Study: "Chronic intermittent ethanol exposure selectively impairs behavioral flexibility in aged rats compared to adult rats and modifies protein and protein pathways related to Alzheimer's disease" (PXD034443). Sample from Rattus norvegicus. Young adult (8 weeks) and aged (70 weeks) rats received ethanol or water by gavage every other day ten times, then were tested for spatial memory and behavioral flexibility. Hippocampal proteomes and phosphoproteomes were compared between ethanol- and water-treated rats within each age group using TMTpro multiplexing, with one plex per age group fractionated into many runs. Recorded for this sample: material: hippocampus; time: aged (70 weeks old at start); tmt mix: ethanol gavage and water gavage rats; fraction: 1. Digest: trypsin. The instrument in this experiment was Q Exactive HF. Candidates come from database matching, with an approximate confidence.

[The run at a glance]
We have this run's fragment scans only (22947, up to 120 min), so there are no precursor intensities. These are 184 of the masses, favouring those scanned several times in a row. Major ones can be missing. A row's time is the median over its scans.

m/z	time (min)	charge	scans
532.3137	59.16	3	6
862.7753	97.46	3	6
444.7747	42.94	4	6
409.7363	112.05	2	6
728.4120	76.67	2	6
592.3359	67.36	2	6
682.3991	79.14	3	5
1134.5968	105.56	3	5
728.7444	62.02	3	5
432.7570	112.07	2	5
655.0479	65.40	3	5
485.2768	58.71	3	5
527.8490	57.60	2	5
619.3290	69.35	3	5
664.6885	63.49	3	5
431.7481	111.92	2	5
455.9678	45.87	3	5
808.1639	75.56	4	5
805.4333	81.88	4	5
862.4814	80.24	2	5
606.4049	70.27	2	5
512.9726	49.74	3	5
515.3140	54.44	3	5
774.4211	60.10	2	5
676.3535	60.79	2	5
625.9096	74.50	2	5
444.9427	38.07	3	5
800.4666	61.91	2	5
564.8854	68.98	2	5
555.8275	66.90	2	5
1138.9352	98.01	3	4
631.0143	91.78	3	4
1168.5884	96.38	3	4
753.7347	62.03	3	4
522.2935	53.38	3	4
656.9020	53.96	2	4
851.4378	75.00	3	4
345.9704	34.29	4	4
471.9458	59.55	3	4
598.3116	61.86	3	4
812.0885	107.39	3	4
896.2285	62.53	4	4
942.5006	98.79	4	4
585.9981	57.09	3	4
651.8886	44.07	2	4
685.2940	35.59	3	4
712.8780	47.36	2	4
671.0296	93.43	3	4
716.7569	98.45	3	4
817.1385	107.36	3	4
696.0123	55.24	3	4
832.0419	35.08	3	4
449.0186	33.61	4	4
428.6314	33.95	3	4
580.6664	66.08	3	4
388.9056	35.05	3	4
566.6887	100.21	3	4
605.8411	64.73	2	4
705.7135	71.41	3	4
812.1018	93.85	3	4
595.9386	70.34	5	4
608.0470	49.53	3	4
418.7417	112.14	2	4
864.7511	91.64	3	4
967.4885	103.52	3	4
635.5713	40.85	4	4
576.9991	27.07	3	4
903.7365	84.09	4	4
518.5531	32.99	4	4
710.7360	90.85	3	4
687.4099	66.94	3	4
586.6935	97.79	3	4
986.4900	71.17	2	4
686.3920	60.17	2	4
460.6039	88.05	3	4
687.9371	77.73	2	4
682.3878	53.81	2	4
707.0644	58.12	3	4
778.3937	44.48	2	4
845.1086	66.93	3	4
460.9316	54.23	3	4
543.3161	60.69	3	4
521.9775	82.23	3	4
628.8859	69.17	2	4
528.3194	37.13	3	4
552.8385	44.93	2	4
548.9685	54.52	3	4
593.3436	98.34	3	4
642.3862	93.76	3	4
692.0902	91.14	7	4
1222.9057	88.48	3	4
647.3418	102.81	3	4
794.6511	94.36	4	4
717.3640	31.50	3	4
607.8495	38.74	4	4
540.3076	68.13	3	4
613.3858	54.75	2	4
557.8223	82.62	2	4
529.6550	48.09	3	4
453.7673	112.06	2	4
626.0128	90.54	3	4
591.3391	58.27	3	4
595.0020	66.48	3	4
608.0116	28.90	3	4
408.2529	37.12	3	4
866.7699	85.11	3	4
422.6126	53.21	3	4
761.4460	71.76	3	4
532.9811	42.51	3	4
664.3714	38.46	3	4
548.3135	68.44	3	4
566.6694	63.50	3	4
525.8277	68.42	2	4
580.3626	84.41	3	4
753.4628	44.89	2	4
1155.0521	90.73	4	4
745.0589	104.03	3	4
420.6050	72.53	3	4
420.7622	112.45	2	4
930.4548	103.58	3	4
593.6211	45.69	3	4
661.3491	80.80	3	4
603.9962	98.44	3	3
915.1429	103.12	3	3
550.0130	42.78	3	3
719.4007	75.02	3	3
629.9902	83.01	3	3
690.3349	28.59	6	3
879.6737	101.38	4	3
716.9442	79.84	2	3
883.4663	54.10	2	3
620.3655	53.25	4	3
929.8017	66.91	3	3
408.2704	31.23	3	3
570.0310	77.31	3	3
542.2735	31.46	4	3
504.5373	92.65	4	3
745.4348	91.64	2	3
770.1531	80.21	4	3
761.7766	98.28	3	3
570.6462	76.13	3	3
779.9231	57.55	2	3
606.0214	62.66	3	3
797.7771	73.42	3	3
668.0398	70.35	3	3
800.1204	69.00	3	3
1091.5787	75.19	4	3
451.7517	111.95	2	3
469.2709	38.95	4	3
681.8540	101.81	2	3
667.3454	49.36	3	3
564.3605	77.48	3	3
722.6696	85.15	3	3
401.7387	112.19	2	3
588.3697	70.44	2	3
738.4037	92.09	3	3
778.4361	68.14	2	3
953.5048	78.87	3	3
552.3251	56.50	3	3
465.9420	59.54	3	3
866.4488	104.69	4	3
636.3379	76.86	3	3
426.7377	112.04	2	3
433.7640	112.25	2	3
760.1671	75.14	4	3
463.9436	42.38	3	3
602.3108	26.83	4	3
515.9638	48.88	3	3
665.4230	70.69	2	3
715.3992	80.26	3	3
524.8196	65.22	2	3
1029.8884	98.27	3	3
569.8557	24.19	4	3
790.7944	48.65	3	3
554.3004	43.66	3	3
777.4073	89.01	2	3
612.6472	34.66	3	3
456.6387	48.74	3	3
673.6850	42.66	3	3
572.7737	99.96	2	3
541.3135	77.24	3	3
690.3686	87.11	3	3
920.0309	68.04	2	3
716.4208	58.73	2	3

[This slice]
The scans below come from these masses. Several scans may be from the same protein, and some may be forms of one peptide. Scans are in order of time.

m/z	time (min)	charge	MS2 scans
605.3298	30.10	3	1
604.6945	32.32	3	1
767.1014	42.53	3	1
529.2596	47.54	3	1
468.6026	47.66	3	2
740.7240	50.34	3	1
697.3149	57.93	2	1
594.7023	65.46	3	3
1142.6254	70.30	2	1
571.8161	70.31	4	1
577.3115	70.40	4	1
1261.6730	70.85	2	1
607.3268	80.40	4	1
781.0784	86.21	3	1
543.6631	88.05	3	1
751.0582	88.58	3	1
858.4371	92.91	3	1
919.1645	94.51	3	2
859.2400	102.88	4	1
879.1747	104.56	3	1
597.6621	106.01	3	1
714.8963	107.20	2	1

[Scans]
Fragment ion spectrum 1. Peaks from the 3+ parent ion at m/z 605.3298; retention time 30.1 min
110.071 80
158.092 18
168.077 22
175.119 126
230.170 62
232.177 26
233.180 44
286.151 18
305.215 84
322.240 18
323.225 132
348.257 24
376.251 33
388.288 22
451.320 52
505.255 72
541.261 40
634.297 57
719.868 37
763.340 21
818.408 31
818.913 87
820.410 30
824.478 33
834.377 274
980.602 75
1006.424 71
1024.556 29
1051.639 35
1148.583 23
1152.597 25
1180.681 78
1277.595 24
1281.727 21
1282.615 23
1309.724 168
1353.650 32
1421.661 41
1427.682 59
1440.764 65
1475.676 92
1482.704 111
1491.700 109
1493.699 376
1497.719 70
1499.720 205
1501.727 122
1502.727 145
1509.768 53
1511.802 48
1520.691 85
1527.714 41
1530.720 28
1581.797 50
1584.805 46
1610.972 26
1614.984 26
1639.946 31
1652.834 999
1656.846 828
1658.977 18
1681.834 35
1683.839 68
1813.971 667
Candidates:
#1 (+304.21)-AK(+304.21)GDAEEMAQR: almost certain, 99%
From: Erythrocyte membrane protein band 4.1-like 2 (Epb41l2, A0A0G2K162)
Peak identities: {"y1": 175.12, "y4": 505.26, "y5": 634.30, "y6": 763.34, "y7": 834.38, "y9": 1006.42, "y10^2": 719.87, "b1": 376.25, "b4": 980.60, "b5": 1051.64, "b6": 1180.68, "b7": 1309.72, "b8": 1440.76, "b9": 1511.80, "y1-17": 158.09, "y2-17": 286.15, "a1": 348.26, "a7": 1281.73, "parent": 1813.97, "whole tag": 305.22}

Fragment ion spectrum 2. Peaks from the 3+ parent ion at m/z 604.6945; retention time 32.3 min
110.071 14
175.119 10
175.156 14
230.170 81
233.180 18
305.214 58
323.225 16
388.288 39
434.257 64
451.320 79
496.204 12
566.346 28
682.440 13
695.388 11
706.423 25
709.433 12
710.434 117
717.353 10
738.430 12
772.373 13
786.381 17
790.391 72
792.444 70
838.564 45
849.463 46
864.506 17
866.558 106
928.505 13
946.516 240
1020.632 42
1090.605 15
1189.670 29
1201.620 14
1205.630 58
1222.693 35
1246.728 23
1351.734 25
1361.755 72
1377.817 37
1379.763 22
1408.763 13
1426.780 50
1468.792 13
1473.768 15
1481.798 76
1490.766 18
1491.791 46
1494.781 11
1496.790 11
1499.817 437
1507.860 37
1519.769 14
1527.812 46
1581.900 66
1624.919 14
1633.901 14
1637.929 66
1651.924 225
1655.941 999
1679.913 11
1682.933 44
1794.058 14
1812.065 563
Candidates:
#1 (+304.21)-EK(+304.21)PGPEDK(+304.21): almost certain, 99%
From: Folate receptor 1 (Adult), isoform CRA_b (Folr1, A6I6X2)
Peak identities: {"y1": 451.32, "y2": 566.35, "y3": 695.39, "y4": 792.44, "y5": 849.46, "y6": 946.52, "b1": 434.26, "b2": 866.56, "b4": 1020.63, "b6": 1246.73, "b7": 1361.76, "y6-18": 928.51, "a2": 838.56, "parent": 1812.07, "whole tag": 305.21}

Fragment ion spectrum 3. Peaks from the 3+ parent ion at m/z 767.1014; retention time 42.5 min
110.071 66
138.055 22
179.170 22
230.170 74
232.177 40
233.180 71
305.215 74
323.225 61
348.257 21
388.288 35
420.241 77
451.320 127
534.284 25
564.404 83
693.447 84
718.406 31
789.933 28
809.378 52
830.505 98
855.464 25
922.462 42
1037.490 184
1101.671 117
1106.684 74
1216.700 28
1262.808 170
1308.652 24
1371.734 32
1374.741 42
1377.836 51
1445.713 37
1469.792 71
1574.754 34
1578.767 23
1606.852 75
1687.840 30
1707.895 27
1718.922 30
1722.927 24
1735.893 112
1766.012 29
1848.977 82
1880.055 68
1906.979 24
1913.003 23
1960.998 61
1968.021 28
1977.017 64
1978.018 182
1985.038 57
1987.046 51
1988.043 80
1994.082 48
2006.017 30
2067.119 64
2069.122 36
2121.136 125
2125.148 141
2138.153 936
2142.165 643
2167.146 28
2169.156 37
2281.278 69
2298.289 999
Candidates:
#1 (+304.21)-DNSGMIDK(+304.21)HELK(+304.21): almost certain, 99%
From: Programmed cell death protein 6 (Pdcd6, G3V7W1)
Peak identities: {"y1": 451.32, "y2": 564.40, "y3": 693.45, "y4": 830.51, "y5": 1262.81, "y6": 1377.84, "y10": 1766.01, "y11": 1880.06, "b1": 420.24, "b2": 534.28, "b5": 809.38, "b6": 922.46, "b7": 1037.49, "b8": 1469.79, "b9": 1606.85, "b10": 1735.89, "b11": 1848.98, "a10": 1707.90, "immonium H": 110.07, "whole tag": 305.22}

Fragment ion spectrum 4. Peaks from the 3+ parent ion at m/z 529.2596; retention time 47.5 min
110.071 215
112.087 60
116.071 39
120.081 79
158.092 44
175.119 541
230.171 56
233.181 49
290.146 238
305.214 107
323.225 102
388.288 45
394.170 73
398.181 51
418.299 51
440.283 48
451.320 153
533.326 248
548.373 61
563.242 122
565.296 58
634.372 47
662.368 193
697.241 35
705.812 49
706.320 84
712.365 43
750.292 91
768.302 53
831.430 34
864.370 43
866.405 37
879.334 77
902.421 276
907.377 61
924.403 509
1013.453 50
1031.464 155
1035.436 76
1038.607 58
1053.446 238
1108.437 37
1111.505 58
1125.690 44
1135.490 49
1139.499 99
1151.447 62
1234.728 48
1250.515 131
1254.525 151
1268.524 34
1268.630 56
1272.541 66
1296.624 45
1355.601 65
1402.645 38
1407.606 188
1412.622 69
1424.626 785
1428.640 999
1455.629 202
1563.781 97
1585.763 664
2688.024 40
Candidates:
#1 (+304.21)-IDEPLEGSEDR and a sodium ion in place of a proton (+21.982 Da), position not fixed by the fragments: highly likely, 90%
From: Heterogeneous nuclear ribonucleoprotein K (Hnrnpk, P61980)
Peak identities: {"y1": 175.12, "y2": 290.15, "y5": 563.24, "y8": 924.40, "y9": 1053.45, "b1": 418.30, "b2": 533.33, "b3": 662.37, "b9": 1296.62, "y1-17": 158.09, "y6-17": 697.24, "y8-17": 907.38, "y9-18": 1035.44, "y10-17": 1151.45, "a3": 634.37, "a9": 1268.63, "parent": 1585.76, "immonium R-17": 112.09, "whole tag": 305.21}

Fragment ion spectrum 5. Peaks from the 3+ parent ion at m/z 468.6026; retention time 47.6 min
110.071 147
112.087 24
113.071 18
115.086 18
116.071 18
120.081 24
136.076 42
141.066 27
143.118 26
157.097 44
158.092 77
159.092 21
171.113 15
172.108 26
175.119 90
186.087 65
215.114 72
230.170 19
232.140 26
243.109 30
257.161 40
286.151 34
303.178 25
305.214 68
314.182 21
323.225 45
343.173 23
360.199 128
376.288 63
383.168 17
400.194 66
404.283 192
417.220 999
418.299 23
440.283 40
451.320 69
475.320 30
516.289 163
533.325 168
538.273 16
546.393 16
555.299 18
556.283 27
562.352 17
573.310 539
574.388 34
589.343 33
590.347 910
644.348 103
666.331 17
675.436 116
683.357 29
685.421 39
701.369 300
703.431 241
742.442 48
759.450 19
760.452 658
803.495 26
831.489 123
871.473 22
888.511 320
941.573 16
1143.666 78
Candidates:
#1 (+304.21)-VEGLGAGVGGAGR: almost certain, 99%
From: SH3 and multiple ankyrin repeat domains protein 3 (Shank3, Q9JLU4)
Peak identities: {"y1": 175.12, "y2": 232.14, "y3": 303.18, "y4": 360.20, "y5": 417.22, "y6": 516.29, "y7": 573.31, "y8": 644.35, "y9": 701.37, "y11": 871.47, "b1": 404.28, "b2": 533.33, "b3": 590.35, "b4": 703.43, "b5": 760.45, "b6": 831.49, "b7": 888.51, "y1-17": 158.09, "y2-17": 215.11, "y3-17": 286.15, "y4-17": 343.17, "y5-17": 400.19, "y7-17": 556.28, "b4-18": 685.42, "b5-18": 742.44, "a1": 376.29, "a3": 562.35, "a4": 675.44, "a6": 803.50, "internal GL-28": 143.12, "internal GV": 157.10, "internal GL": 171.11, "internal GAG": 186.09, "internal GGAG": 243.11, "immonium R-17": 112.09, "whole tag": 305.21}

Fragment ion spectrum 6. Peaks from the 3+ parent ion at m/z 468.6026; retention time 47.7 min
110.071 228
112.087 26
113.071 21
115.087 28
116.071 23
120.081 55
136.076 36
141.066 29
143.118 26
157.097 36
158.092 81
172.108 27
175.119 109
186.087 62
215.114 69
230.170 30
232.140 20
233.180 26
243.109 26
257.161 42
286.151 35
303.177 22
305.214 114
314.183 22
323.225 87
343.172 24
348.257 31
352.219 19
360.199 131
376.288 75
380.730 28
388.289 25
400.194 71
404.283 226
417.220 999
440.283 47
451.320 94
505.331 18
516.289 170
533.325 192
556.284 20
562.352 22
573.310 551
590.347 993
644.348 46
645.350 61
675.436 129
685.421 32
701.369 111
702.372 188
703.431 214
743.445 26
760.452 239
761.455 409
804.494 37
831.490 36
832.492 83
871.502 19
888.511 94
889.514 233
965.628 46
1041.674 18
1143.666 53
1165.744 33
Same precursor as scan 5 and at about the same time. Shared peaks include scan 5's y2, y3, y4, y5, y6, y7, y8 and y9.
Candidates:
#1 (+304.21)-VEGLGAGVGGAGR: almost certain, 99%
From: SH3 and multiple ankyrin repeat domains protein 3 (Shank3, Q9JLU4)
Peak identities: {"y1": 175.12, "y2": 232.14, "y3": 303.18, "y4": 360.20, "y5": 417.22, "y6": 516.29, "y7": 573.31, "y8": 644.35, "y9": 701.37, "b1": 404.28, "b2": 533.33, "b3": 590.35, "b4": 703.43, "b5": 760.45, "b6": 831.49, "b7": 888.51, "y1-17": 158.09, "y2-17": 215.11, "y3-17": 286.15, "y4-17": 343.17, "y5-17": 400.19, "y7-17": 556.28, "b4-18": 685.42, "a1": 376.29, "a2": 505.33, "a3": 562.35, "a4": 675.44, "internal GV": 157.10, "internal GAG": 186.09, "internal GGAG": 243.11, "immonium R-17": 112.09, "whole tag": 305.21}

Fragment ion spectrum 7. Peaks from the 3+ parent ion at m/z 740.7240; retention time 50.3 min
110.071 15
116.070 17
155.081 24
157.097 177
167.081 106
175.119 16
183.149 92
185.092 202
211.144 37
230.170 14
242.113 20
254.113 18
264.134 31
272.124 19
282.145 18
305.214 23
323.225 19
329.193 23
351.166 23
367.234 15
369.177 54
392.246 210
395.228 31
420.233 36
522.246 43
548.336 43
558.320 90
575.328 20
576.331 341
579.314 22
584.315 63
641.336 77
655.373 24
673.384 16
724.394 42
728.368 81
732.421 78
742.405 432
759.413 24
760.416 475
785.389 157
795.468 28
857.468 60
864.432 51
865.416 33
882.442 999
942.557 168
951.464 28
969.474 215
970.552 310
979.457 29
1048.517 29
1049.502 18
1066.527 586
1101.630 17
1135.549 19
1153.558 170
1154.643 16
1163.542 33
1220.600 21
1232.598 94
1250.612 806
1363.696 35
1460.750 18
Candidates:
#1 (+304.21)-SPSPSPLPSPSPGSGPSAGPR: almost certain, 99%
From: SH3 and multiple ankyrin repeat domains protein 3 (Shank3, Q9JLU4)
Peak identities: {"y1": 175.12, "y3": 329.19, "y6": 584.32, "y7": 641.34, "y8": 728.37, "y9": 785.39, "y10": 882.44, "y11": 969.47, "y12": 1066.53, "y13": 1153.56, "y14": 1250.61, "y15": 1363.70, "y16": 1460.75, "b1": 392.25, "b3": 576.33, "b4": 673.38, "b5": 760.42, "b6": 857.47, "b7": 970.55, "b9": 1154.64, "y10-18": 864.43, "y10-17": 865.42, "y11-18": 951.46, "y12-18": 1048.52, "y12-17": 1049.50, "y13-18": 1135.55, "y14-18": 1232.60, "b3-18": 558.32, "b4-18": 655.37, "b5-18": 742.41, "a3": 548.34, "a5": 732.42, "a7": 942.56, "internal PG": 155.08, "internal PS-28": 157.10, "internal PS-18": 167.08, "internal PL-28": 183.15, "internal PS": 185.09, "internal PL": 211.14, "internal SPG": 242.11, "internal SPS-18": 254.11, "internal PSP-18": 264.13, "internal SPS": 272.12, "internal PSP": 282.15, "internal PSPS": 369.18, "internal PSPL": 395.23, "internal PSPSPL": 579.31, "whole tag": 305.21}

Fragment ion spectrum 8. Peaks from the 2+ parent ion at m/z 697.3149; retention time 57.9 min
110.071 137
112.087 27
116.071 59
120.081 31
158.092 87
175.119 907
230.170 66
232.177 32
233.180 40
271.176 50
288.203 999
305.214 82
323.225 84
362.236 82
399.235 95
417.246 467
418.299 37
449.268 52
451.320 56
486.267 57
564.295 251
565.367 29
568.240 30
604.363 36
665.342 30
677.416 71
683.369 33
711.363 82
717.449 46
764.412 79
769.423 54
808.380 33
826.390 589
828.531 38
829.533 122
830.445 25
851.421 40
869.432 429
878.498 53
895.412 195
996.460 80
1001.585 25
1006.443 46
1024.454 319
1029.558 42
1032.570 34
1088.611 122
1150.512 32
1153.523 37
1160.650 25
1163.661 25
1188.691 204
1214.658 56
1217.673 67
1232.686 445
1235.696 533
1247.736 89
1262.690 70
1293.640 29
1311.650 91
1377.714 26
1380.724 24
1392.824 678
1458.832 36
Candidates:
#1 (+304.21)-GSDFDC(+47.98)ELR: highly likely, 90%
From: Heterogeneous nuclear ribonucleoprotein K (Hnrnpk, P61980)
Peak identities: {"y1": 175.12, "y2": 288.20, "y3": 417.25, "y4": 568.24, "b1": 362.24, "b2": 449.27, "b3": 564.30, "b4": 711.36, "b5": 826.39, "y1-17": 158.09, "y2-17": 271.18, "y3-18": 399.24, "b5-18": 808.38, "a4": 683.37, "immonium R-17": 112.09, "immonium F": 120.08, "whole tag": 305.21}

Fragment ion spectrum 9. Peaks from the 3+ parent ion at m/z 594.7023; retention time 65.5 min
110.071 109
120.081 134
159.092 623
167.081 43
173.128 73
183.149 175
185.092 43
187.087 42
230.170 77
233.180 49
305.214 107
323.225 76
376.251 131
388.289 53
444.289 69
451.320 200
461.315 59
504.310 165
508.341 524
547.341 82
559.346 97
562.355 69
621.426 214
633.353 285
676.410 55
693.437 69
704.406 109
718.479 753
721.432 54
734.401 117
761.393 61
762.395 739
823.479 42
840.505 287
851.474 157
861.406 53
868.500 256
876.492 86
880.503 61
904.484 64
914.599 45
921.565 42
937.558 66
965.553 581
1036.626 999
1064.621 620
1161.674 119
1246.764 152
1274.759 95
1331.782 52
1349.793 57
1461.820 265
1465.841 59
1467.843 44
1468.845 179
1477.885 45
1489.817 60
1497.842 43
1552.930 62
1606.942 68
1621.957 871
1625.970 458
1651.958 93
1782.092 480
Candidates:
#1 (+304.21)-RPYFPVPIGK(+304.21): almost certain, 99%
From: Complement factor H (Cfh, Q91YB6)
Peak identities: {"y1": 451.32, "y2": 508.34, "y3": 621.43, "y4": 718.48, "y6": 914.60, "b1": 461.32, "b3": 721.43, "b4": 868.50, "b5": 965.55, "b6": 1064.62, "b7": 1161.67, "b8": 1274.76, "b9": 1331.78, "b3-17": 704.41, "b4-17": 851.47, "a3": 693.44, "a4": 840.51, "a5": 937.56, "a6": 1036.63, "a8": 1246.76, "parent": 1782.09, "immonium F": 120.08, "whole tag": 305.21}

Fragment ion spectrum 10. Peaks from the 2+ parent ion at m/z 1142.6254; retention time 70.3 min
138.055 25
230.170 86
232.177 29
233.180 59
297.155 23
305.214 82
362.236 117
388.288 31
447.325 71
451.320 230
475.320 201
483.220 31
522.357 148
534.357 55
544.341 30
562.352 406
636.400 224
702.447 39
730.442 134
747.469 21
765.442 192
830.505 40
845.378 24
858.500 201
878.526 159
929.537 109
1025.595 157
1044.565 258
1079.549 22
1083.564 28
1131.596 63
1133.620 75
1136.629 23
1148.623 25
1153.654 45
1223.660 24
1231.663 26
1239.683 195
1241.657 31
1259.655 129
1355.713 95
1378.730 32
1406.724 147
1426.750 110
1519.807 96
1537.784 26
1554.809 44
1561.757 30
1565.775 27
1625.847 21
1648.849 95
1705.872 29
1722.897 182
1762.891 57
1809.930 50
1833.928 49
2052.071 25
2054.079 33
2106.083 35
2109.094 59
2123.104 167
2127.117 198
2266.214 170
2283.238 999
Candidates:
#1 (+304.21)-GLSPAQADSQFLENAK(+304.21): almost certain, 99%
From: Erythrocyte membrane protein band 4.1-like 2 (Epb41l2, A0A0G2K162)
Peak identities: {"y1": 451.32, "y2": 522.36, "y3": 636.40, "y4": 765.44, "y5": 878.53, "y6": 1025.60, "y7": 1153.65, "y9": 1355.71, "y10": 1426.75, "y11": 1554.81, "y12": 1625.85, "y13": 1722.90, "y14": 1809.93, "b1": 362.24, "b2": 475.32, "b3": 562.35, "b5": 730.44, "b6": 858.50, "b7": 929.54, "b8": 1044.57, "b9": 1131.60, "b10": 1259.66, "b11": 1406.72, "b12": 1519.81, "b13": 1648.85, "b14": 1762.89, "b15": 1833.93, "y7-17": 1136.63, "y8-17": 1223.66, "y11-17": 1537.78, "y13-17": 1705.87, "b3-18": 544.34, "a2": 447.33, "a3": 534.36, "a5": 702.45, "a6": 830.51, "a10": 1231.66, "a11": 1378.73, "parent-18^2": 1133.62, "internal PAQ": 297.16, "internal PAQAD": 483.22, "whole tag": 305.21}

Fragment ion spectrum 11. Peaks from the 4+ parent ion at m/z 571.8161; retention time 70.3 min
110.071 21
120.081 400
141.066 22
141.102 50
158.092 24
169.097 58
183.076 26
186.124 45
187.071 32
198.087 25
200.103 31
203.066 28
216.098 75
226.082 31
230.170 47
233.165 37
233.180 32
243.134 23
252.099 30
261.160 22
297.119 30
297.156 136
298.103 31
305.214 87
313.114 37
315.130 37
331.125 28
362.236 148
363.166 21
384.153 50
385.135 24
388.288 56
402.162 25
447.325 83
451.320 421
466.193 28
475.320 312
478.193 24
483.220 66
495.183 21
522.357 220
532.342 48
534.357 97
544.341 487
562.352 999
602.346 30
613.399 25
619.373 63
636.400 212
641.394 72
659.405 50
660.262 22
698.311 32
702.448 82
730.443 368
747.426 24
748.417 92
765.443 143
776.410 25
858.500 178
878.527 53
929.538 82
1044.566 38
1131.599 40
Same neutral mass as scan 10, in a different charge state and at about the same time. The peaks in common include that scan's b7, b8, b9, y1, y2, y3, y4 and y5.
Candidates:
#1 (+304.21)-GLSPAQADSQFLENAK(+304.21): almost certain, 99%
From: Erythrocyte membrane protein band 4.1-like 2 (Epb41l2, A0A0G2K162)
Peak identities: {"y1": 451.32, "y2": 522.36, "y3": 636.40, "y4": 765.44, "y5": 878.53, "b1": 362.24, "b2": 475.32, "b3": 562.35, "b4": 659.41, "b5": 730.44, "b6": 858.50, "b7": 929.54, "b8": 1044.57, "b9": 1131.60, "y3-17": 619.37, "y4-18": 747.43, "y4-17": 748.42, "b3-18": 544.34, "b4-18": 641.39, "a2": 447.33, "a3": 534.36, "a5": 702.45, "internal PA-28": 141.10, "internal PA": 169.10, "internal AD": 187.07, "internal SQ-18": 198.09, "internal AQ": 200.10, "internal DS": 203.07, "internal SQ": 216.10, "internal FL-28": 233.17, "internal LE": 243.13, "internal FL": 261.16, "internal PAQ": 297.16, "internal DSQ-18": 313.11, "internal QAD": 315.13, "internal DSQ": 331.13, "internal SQF": 363.17, "internal QADS": 402.16, "internal DSQF": 478.19, "internal PAQAD": 483.22, "immonium F": 120.08, "whole tag": 305.21}

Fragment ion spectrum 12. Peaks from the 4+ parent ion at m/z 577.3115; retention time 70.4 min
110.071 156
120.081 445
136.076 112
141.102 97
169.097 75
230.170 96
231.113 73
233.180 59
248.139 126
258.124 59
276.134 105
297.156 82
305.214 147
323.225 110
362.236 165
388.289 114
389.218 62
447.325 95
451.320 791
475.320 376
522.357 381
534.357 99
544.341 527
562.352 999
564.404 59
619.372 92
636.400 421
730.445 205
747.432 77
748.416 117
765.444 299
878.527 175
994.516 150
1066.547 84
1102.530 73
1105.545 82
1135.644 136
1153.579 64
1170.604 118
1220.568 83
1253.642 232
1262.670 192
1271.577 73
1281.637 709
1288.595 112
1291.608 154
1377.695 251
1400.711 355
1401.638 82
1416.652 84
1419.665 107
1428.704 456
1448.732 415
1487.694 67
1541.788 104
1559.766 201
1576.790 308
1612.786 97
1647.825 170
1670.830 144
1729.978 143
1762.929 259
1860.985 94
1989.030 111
Against scan 10, this peptide measures about 21.98 Da heavier. Recurring here: scan 10's b2, b3, b5, y1, y2, y3, y4 and y5. Shifted by that mass: scan 10's b8 to 1066.55, b9 to 1153.58, b10 to 1281.64, b11 to 1428.70, b12 to 1541.79.
Candidates:
#1 (+304.21)-GLSPAQADSQFLENAK(+304.21) plus a sodium ion in place of a proton (+21.982 Da), site not determined: highly likely, 90%
From: Erythrocyte membrane protein band 4.1-like 2 (Epb41l2, A0A0G2K162)
Peak identities: {"y1": 451.32, "y2": 522.36, "y3": 636.40, "y4": 765.44, "y5": 878.53, "y9": 1377.70, "y10": 1448.73, "y11": 1576.79, "y12": 1647.83, "b1": 362.24, "b2": 475.32, "b3": 562.35, "b5": 730.45, "b8": 1066.55, "b9": 1153.58, "b10": 1281.64, "b11": 1428.70, "b12": 1541.79, "b13": 1670.83, "y3-17": 619.37, "y4-18": 747.43, "y4-17": 748.42, "y7-18": 1135.64, "y11-17": 1559.77, "b3-18": 544.34, "a2": 447.33, "a3": 534.36, "a10": 1253.64, "a11": 1400.71, "internal PA-28": 141.10, "internal PA": 169.10, "internal QF-28": 248.14, "internal QF": 276.13, "internal PAQ": 297.16, "internal QFL": 389.22, "immonium F": 120.08, "whole tag": 305.21}

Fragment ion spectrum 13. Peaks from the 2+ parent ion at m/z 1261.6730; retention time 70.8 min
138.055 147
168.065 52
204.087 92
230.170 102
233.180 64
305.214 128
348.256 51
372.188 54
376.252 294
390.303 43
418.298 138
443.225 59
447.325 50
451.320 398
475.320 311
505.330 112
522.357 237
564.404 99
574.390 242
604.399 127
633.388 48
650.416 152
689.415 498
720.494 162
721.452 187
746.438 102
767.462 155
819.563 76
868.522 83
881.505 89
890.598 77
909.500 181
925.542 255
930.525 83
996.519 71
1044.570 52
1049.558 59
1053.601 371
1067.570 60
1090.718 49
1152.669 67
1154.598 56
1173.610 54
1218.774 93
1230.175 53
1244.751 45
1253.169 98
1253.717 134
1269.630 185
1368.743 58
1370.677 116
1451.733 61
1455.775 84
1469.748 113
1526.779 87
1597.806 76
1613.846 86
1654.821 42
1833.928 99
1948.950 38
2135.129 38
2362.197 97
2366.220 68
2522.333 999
Candidates: not identified

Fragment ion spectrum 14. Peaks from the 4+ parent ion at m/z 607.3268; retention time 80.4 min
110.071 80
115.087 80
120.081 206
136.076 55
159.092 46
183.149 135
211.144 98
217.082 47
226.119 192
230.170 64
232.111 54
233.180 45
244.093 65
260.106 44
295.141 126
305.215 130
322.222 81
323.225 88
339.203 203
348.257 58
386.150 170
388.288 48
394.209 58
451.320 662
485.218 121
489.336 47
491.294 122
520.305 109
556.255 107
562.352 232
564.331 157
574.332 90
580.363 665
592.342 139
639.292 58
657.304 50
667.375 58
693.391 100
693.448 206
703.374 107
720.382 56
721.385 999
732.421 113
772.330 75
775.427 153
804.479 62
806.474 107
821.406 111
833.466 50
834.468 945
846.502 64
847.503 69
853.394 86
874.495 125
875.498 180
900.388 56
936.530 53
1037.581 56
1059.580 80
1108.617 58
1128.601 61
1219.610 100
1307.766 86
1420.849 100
Candidates:
#1 (+304.21)-WTELPQC(+57.02)VATDQLEK(+304.21): almost certain, 99%
From: Complement factor H (Cfh, Q91YB6)
Peak identities: {"y1": 451.32, "y2": 580.36, "y3": 693.45, "y5": 936.53, "y6": 1037.58, "y7": 1108.62, "b1": 491.29, "b2": 592.34, "b3": 721.39, "b4": 834.47, "b6": 1059.58, "b7": 1219.61, "y2-18": 562.35, "y4-17": 804.48, "b2-18": 574.33, "b3-18": 703.37, "a3": 693.39, "a4": 806.47, "internal LP-28": 183.15, "internal LP": 211.14, "internal TD": 217.08, "internal PQ": 226.12, "internal C(+57.02)V-28": 232.11, "internal DQ": 244.09, "internal C(+57.02)V": 260.11, "internal LPQ": 339.20, "internal PQC(+57.02)": 386.15, "internal PQC(+57.02)V": 485.22, "internal PQC(+57.02)VA": 556.26, "internal PQC(+57.02)VAT": 657.30, "immonium W": 159.09, "whole tag": 305.22}

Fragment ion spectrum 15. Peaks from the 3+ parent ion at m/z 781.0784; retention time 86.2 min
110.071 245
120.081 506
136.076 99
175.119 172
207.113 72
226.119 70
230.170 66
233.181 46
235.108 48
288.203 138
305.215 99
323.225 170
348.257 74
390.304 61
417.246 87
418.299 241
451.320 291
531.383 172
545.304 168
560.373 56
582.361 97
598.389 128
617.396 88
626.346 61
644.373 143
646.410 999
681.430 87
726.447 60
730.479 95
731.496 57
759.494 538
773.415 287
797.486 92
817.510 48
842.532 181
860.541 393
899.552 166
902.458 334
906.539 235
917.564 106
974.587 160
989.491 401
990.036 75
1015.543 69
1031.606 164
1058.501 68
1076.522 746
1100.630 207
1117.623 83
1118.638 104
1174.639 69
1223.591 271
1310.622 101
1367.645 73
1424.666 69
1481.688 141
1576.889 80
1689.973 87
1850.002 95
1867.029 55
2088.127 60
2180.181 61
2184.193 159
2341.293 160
Candidates:
#1 (+304.21)-IIDITGGGSFSSEEVQELR: almost certain, 99%
From: Phosphorylase b kinase gamma catalytic chain, skeletal muscle/heart isoform (Phkg1, P13286)
Peak identities: {"y1": 175.12, "y2": 288.20, "y3": 417.25, "y4": 545.30, "y5": 644.37, "y6": 773.42, "y7": 902.46, "y8": 989.49, "y9": 1076.52, "y10": 1223.59, "y11": 1310.62, "y12": 1367.65, "y13": 1424.67, "y14": 1481.69, "b1": 418.30, "b2": 531.38, "b3": 646.41, "b4": 759.49, "b5": 860.54, "b6": 917.56, "b7": 974.59, "b8": 1031.61, "b9": 1118.64, "b5-18": 842.53, "b6-18": 899.55, "b9-18": 1100.63, "a1": 390.30, "a4": 731.50, "internal SF-28": 207.11, "internal SF": 235.11, "immonium F": 120.08, "whole tag": 305.22}

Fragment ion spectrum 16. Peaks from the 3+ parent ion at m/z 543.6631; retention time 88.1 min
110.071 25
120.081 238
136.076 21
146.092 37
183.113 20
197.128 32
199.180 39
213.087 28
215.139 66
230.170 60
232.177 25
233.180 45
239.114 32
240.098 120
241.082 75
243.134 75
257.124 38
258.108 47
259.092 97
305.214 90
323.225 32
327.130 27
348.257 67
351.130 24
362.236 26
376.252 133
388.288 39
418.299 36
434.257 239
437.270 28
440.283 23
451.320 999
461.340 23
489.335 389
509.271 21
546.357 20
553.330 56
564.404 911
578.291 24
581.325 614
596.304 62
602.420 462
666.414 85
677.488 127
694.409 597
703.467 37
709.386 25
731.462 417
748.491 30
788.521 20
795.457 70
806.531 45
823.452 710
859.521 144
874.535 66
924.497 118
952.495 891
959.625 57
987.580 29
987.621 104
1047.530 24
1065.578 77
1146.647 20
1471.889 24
Candidates:
#1 (+304.21)-EFLEEIIK(+304.21): more likely than not, 80%
#2 (+304.21)-EFLEELLK(+304.21): less likely, 15%
The sequence fits with Ile and with Leu.
From: Ubiquitin-protein ligase E3B (Ube3b, A6J202)
Peak identities (top candidate): {"y1": 451.32, "y2": 564.40, "y3": 677.49, "y4": 806.53, "b1": 434.26, "b2": 581.33, "b3": 694.41, "b4": 823.45, "b5": 952.50, "b6": 1065.58, "y4-18": 788.52, "a2": 553.33, "a3": 666.41, "a4": 795.46, "a5": 924.50, "internal LE-28": 215.14, "internal EE-18": 241.08, "internal LE": 243.13, "internal EE": 259.09, "immonium F": 120.08, "whole tag": 305.21}

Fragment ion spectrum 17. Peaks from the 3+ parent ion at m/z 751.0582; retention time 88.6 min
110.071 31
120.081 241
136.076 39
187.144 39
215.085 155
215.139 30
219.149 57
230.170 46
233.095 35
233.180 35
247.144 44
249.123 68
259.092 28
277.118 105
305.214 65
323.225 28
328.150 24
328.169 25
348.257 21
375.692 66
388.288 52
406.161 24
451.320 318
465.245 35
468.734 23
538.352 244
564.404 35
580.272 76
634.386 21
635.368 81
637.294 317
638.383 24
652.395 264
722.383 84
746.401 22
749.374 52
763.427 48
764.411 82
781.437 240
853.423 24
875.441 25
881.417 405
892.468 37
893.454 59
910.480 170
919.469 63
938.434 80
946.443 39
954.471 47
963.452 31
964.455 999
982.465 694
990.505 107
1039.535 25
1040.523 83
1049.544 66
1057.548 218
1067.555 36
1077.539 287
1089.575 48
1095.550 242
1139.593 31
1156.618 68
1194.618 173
Candidates:
#1 (+304.21)-C(+57.02)N(+0.98)GLMTIVFEENSK(+304.21): almost certain, 99%
From: Ras-specific guanine nucleotide-releasing factor 2 (Rasgrf2, Q99JE4)
Peak identities: {"y1": 451.32, "y2": 538.35, "y3": 652.40, "y4": 781.44, "y5": 910.48, "y6": 1057.55, "y7": 1156.62, "b1": 465.25, "b2": 580.27, "b3": 637.29, "b5": 881.42, "b6": 982.47, "b7": 1095.55, "b8": 1194.62, "y3-18": 634.39, "y3-17": 635.37, "y4-18": 763.43, "y4-17": 764.41, "y5-18": 892.47, "y5-17": 893.45, "y6-18": 1039.54, "y6-17": 1040.52, "y7-17": 1139.59, "b6-18": 964.46, "b7-18": 1077.54, "a5": 853.42, "a6": 954.47, "a7": 1067.56, "internal TI-28": 187.14, "internal MT-18": 215.09, "internal TI": 215.14, "internal VF-28": 219.15, "internal MT": 233.10, "internal VF": 247.14, "internal FE-28": 249.12, "internal EE": 259.09, "internal FE": 277.12, "internal FEE": 406.16, "immonium F": 120.08, "whole tag": 305.21}

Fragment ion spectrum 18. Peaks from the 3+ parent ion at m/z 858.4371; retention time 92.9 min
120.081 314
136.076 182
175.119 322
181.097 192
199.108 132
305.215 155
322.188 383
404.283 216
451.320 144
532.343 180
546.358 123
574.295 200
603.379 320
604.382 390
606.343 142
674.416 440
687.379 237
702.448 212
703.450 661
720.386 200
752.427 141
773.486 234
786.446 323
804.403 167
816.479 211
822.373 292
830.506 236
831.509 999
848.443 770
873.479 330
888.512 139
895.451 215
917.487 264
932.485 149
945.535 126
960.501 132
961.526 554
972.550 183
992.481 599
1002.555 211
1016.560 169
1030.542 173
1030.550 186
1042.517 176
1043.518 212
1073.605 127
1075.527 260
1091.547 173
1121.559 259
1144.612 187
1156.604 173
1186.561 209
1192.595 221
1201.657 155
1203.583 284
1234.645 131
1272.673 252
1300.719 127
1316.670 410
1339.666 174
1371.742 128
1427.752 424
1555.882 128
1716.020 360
Candidates:
#1 (+304.21)-EATGGQIC(+57.02)IFTVGIGNDVDFR: almost certain, 99%
From: Inter-alpha-trypsin inhibitor heavy chain 5 (Itih5, M0RAR2)
Peak identities: {"y1": 175.12, "y2": 322.19, "y7": 822.37, "y9": 992.48, "y10": 1091.55, "y11": 1192.60, "y12": 1339.67, "b3": 606.34, "b5": 720.39, "b6": 848.44, "b7": 961.53, "b8": 1121.56, "b9": 1234.65, "immonium F": 120.08, "whole tag": 305.22}

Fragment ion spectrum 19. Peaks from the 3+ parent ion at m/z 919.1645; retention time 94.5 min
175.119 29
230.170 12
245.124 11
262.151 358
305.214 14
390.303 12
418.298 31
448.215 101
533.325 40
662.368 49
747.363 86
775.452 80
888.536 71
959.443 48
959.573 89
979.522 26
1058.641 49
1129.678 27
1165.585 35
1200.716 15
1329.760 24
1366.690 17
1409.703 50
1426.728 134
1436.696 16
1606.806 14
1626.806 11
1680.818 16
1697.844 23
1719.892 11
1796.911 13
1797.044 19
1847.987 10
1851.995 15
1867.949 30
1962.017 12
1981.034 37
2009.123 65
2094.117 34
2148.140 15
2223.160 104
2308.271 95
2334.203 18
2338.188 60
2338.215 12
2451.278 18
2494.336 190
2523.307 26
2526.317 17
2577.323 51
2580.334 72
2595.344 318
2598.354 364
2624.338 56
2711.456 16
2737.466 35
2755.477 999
Candidates:
#1 (+304.21)-LDEILAVAAEPTLRPDIADADSR: almost certain, 99%
From: SH3 and multiple ankyrin repeat domains protein 3 (Shank3, Q9JLU4)
Peak identities: {"y1": 175.12, "y2": 262.15, "y4": 448.22, "y7": 747.36, "y9": 959.44, "y13": 1426.73, "y15": 1626.81, "y16": 1697.84, "y17": 1796.91, "y18": 1867.95, "y19": 1981.03, "y20": 2094.12, "y21": 2223.16, "y22": 2338.19, "b1": 418.30, "b2": 533.33, "b3": 662.37, "b4": 775.45, "b5": 888.54, "b6": 959.57, "b7": 1058.64, "b8": 1129.68, "b9": 1200.72, "b10": 1329.76, "b14": 1797.04, "b16": 2009.12, "b19": 2308.27, "b21": 2494.34, "y2-17": 245.12, "y13-17": 1409.70, "y16-17": 1680.82, "a1": 390.30, "parent": 2755.48, "whole tag": 305.21}

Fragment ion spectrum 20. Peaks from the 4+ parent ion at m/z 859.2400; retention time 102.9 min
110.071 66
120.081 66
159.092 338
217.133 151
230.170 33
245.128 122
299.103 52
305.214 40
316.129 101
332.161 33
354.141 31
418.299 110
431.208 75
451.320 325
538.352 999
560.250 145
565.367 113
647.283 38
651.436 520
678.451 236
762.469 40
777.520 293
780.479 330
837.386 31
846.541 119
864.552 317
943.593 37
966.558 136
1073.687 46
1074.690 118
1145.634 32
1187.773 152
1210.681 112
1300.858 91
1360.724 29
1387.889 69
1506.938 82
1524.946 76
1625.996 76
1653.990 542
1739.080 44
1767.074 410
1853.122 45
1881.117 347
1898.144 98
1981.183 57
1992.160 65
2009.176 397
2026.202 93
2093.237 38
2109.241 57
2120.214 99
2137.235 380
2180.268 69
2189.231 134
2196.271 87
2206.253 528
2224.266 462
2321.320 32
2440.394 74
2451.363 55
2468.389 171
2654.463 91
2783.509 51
Candidates:
#1 (+304.21)-LFLVSPLIISHEINQQSPFWEISK(+304.21): almost certain, 99%
From: G protein-activated inward rectifier potassium channel 2 (Kcnj6, A0A0G2JWH0)
Peak identities: {"y1": 451.32, "y2": 538.35, "y3": 651.44, "y4": 780.48, "y5": 966.56, "y7": 1210.68, "b1": 418.30, "b2": 565.37, "b3": 678.45, "b4": 777.52, "b5": 864.55, "b7": 1074.69, "b8": 1187.77, "b9": 1300.86, "b10": 1387.89, "b11": 1524.95, "b12": 1653.99, "b13": 1767.07, "b14": 1881.12, "b15": 2009.18, "b16": 2137.24, "b17": 2224.27, "b18": 2321.32, "b19": 2468.39, "b20": 2654.46, "b21": 2783.51, "y4-18": 762.47, "b5-18": 846.54, "b6-18": 943.59, "b11-18": 1506.94, "b15-17": 1992.16, "b16-17": 2120.21, "b17-18": 2206.25, "b19-17": 2451.36, "a12": 1626.00, "a13": 1739.08, "a14": 1853.12, "a15": 1981.18, "a16": 2109.24, "a17": 2196.27, "a19": 2440.39, "internal PF-28": 217.13, "internal PF": 245.13, "internal WE": 316.13, "internal SPF": 332.16, "internal SHE": 354.14, "internal PFW": 431.21, "internal PFWE": 560.25, "immonium H": 110.07, "immonium F": 120.08, "immonium W": 159.09, "whole tag": 305.21}

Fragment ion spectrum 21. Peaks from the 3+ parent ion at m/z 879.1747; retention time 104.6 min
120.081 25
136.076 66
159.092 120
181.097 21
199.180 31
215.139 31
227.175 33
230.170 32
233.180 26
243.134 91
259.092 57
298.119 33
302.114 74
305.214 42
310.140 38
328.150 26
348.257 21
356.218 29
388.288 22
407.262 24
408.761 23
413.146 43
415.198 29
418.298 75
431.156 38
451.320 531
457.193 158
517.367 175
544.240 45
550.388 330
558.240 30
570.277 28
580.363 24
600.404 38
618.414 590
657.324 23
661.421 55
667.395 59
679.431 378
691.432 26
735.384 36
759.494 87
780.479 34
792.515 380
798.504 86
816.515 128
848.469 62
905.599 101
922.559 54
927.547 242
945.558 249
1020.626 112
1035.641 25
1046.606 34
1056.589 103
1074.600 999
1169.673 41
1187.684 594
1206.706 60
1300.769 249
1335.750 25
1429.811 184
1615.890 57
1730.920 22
Candidates:
#1 (+304.21)-LVTPTEELLEWDIIEVK(+304.21): almost certain, 99%
From: WD repeat-containing protein 41 (Wdr41, B2RYI7)
Peak identities: {"y1": 451.32, "y2": 550.39, "y3": 679.43, "y4": 792.52, "y5": 905.60, "y6": 1020.63, "y7": 1206.71, "y8": 1335.75, "b1": 418.30, "b2": 517.37, "b3": 618.41, "b5": 816.52, "b6": 945.56, "b7": 1074.60, "b8": 1187.68, "b9": 1300.77, "b10": 1429.81, "b11": 1615.89, "b12": 1730.92, "y3-18": 661.42, "b3-18": 600.40, "b5-18": 798.50, "b6-18": 927.55, "b7-18": 1056.59, "b8-18": 1169.67, "a7": 1046.61, "internal LL-28": 199.18, "internal EL-28": 215.14, "internal LL": 227.18, "internal EL": 243.13, "internal EE": 259.09, "internal WD": 302.11, "internal PTE-18": 310.14, "internal PTE": 328.15, "internal ELL": 356.22, "internal EWD-18": 413.15, "internal WDI": 415.20, "internal EWD": 431.16, "internal PTEE": 457.19, "internal LEWD": 544.24, "internal PTEEL": 570.28, "immonium W": 159.09, "whole tag": 305.21}

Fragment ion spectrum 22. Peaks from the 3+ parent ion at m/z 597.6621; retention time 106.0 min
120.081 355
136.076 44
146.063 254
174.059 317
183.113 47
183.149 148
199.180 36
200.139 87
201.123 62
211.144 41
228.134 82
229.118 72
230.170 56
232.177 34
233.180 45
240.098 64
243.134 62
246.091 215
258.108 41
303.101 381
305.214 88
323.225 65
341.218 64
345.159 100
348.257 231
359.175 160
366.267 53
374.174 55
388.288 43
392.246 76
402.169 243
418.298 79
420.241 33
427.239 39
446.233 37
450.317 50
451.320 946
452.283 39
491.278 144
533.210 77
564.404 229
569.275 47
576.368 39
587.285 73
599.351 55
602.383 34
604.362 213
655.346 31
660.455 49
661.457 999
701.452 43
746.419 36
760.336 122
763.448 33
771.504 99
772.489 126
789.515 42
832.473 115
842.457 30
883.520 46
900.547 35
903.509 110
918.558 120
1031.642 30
Candidates:
#1 (+42.01)-MEVMNLIEQPIK(+304.21): almost certain, 99%
From: Junction plakoglobin (Jup, Q6P0K8)
Peak identities: {"y1": 451.32, "y2": 564.40, "y3": 661.46, "y4": 789.52, "y5": 918.56, "y6": 1031.64, "b1": 174.06, "b2": 303.10, "b3": 402.17, "b4": 533.21, "b6": 760.34, "y4-18": 771.50, "y4-17": 772.49, "y5-18": 900.55, "a1": 146.06, "a3": 374.17, "internal PI-28": 183.15, "internal NL-28": 200.14, "internal EV-28": 201.12, "internal PI": 211.14, "internal NL": 228.13, "internal EV": 229.12, "internal EQ-18": 240.10, "internal IE": 243.13, "internal MN": 246.09, "internal EQ": 258.11, "internal NLI": 341.22, "internal VMN": 345.16, "internal MNL": 359.18, "whole tag": 305.21}

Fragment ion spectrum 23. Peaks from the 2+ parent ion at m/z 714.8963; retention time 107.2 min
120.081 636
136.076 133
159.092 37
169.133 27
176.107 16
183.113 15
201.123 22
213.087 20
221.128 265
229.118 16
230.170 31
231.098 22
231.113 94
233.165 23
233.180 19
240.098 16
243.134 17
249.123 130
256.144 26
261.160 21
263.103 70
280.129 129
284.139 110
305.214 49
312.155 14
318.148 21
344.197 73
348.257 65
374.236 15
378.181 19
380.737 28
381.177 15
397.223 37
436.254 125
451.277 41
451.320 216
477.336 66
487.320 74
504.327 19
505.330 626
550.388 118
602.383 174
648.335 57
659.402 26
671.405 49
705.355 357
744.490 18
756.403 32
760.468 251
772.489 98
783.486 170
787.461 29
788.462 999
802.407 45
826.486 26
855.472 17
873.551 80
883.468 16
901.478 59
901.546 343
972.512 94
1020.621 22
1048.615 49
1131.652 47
Candidates:
#1 (+304.21)-SLPWLFTFN: almost certain, 99%
From: Erythrocyte membrane protein band 4.1-like 2 (Epb41l2, A0A0G2K162)
Peak identities: {"y2": 280.13, "y3": 381.18, "b2": 505.33, "b3": 602.38, "b4": 788.46, "b5": 901.55, "b6": 1048.62, "y2-17": 263.10, "b2-18": 487.32, "b7-18": 1131.65, "a2": 477.34, "a4": 760.47, "a5": 873.55, "a6": 1020.62, "internal FT-28": 221.13, "internal FT-18": 231.11, "internal LF-28": 233.17, "internal FT": 249.12, "internal PW-28": 256.14, "internal LF": 261.16, "internal PW": 284.14, "internal LPW": 397.22, "immonium F": 120.08, "immonium W": 159.09, "whole tag": 305.21}

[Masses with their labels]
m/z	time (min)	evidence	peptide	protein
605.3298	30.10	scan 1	(+304.21)-AK(+304.21)GDAEEMAQR	Epb41l2
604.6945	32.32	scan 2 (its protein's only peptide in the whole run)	(+304.21)-EK(+304.21)PGPEDK(+304.21)	Folr1 (rests on one peptide)
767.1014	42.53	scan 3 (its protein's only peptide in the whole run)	(+304.21)-DNSGMIDK(+304.21)HELK(+304.21)	Pdcd6 (rests on one peptide)
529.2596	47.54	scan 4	(+304.21)-IDEPLEGSEDR with a sodium ion in place of a proton (+21.982 Da); the site is not settled	Hnrnpk
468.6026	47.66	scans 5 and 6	(+304.21)-VEGLGAGVGGAGR	Shank3
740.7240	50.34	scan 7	(+304.21)-SPSPSPLPSPSPGSGPSAGPR	Shank3
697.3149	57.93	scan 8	(+304.21)-GSDFDC(+47.98)ELR	Hnrnpk
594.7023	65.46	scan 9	(+304.21)-RPYFPVPIGK(+304.21)	Cfh
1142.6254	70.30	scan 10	(+304.21)-GLSPAQADSQFLENAK(+304.21)	Epb41l2
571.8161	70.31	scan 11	(+304.21)-GLSPAQADSQFLENAK(+304.21)	Epb41l2
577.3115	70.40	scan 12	(+304.21)-GLSPAQADSQFLENAK(+304.21) with a sodium ion in place of a proton (+21.982 Da) (unlocalised)	Epb41l2
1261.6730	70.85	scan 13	unassigned	-
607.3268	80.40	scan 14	(+304.21)-WTELPQC(+57.02)VATDQLEK(+304.21)	Cfh
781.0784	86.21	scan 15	(+304.21)-IIDITGGGSFSSEEVQELR	Phkg1
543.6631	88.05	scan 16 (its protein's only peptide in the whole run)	(+304.21)-EFLEEIIK(+304.21) (I or L uncertain)	Ube3b (rests on one peptide)
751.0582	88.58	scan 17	(+304.21)-C(+57.02)N(+0.98)GLMTIVFEENSK(+304.21)	Rasgrf2
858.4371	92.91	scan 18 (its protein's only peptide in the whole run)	(+304.21)-EATGGQIC(+57.02)IFTVGIGNDVDFR	Itih5 (rests on one peptide)
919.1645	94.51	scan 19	(+304.21)-LDEILAVAAEPTLRPDIADADSR	Shank3
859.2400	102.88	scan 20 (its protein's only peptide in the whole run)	(+304.21)-LFLVSPLIISHEINQQSPFWEISK(+304.21)	Kcnj6 (rests on one peptide)
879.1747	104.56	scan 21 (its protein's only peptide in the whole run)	(+304.21)-LVTPTEELLEWDIIEVK(+304.21)	Wdr41 (rests on one peptide)
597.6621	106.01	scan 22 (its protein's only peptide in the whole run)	(+42.01)-MEVMNLIEQPIK(+304.21)	Jup (rests on one peptide)
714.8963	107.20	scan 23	(+304.21)-SLPWLFTFN	Epb41l2

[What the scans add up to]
- Scans 1, 10, 11, 12 and 23: 3 peptides of Erythrocyte membrane protein band 4.1-like 2 (Epb41l2, A0A0G2K162). These scans cover residues 125-135, 280-288 and 379-394 of its 1048 residues.
- Scans 4 and 8: 2 peptides of Heterogeneous nuclear ribonucleoprotein K (Hnrnpk, P61980). These scans cover residues 140-148 and 423-433 of its 463 residues.
- Scans 5, 6, 7 and 19: 3 peptides of SH3 and multiple ankyrin repeat domains protein 3 (Shank3, Q9JLU4). These scans cover residues 713-735, 1597-1609 and 1646-1666 of its 1740 residues.
- Scans 9 and 14: 2 peptides of Complement factor H (Cfh, Q91YB6). These scans cover residues 342-351 and 737-751 of its 1236 residues.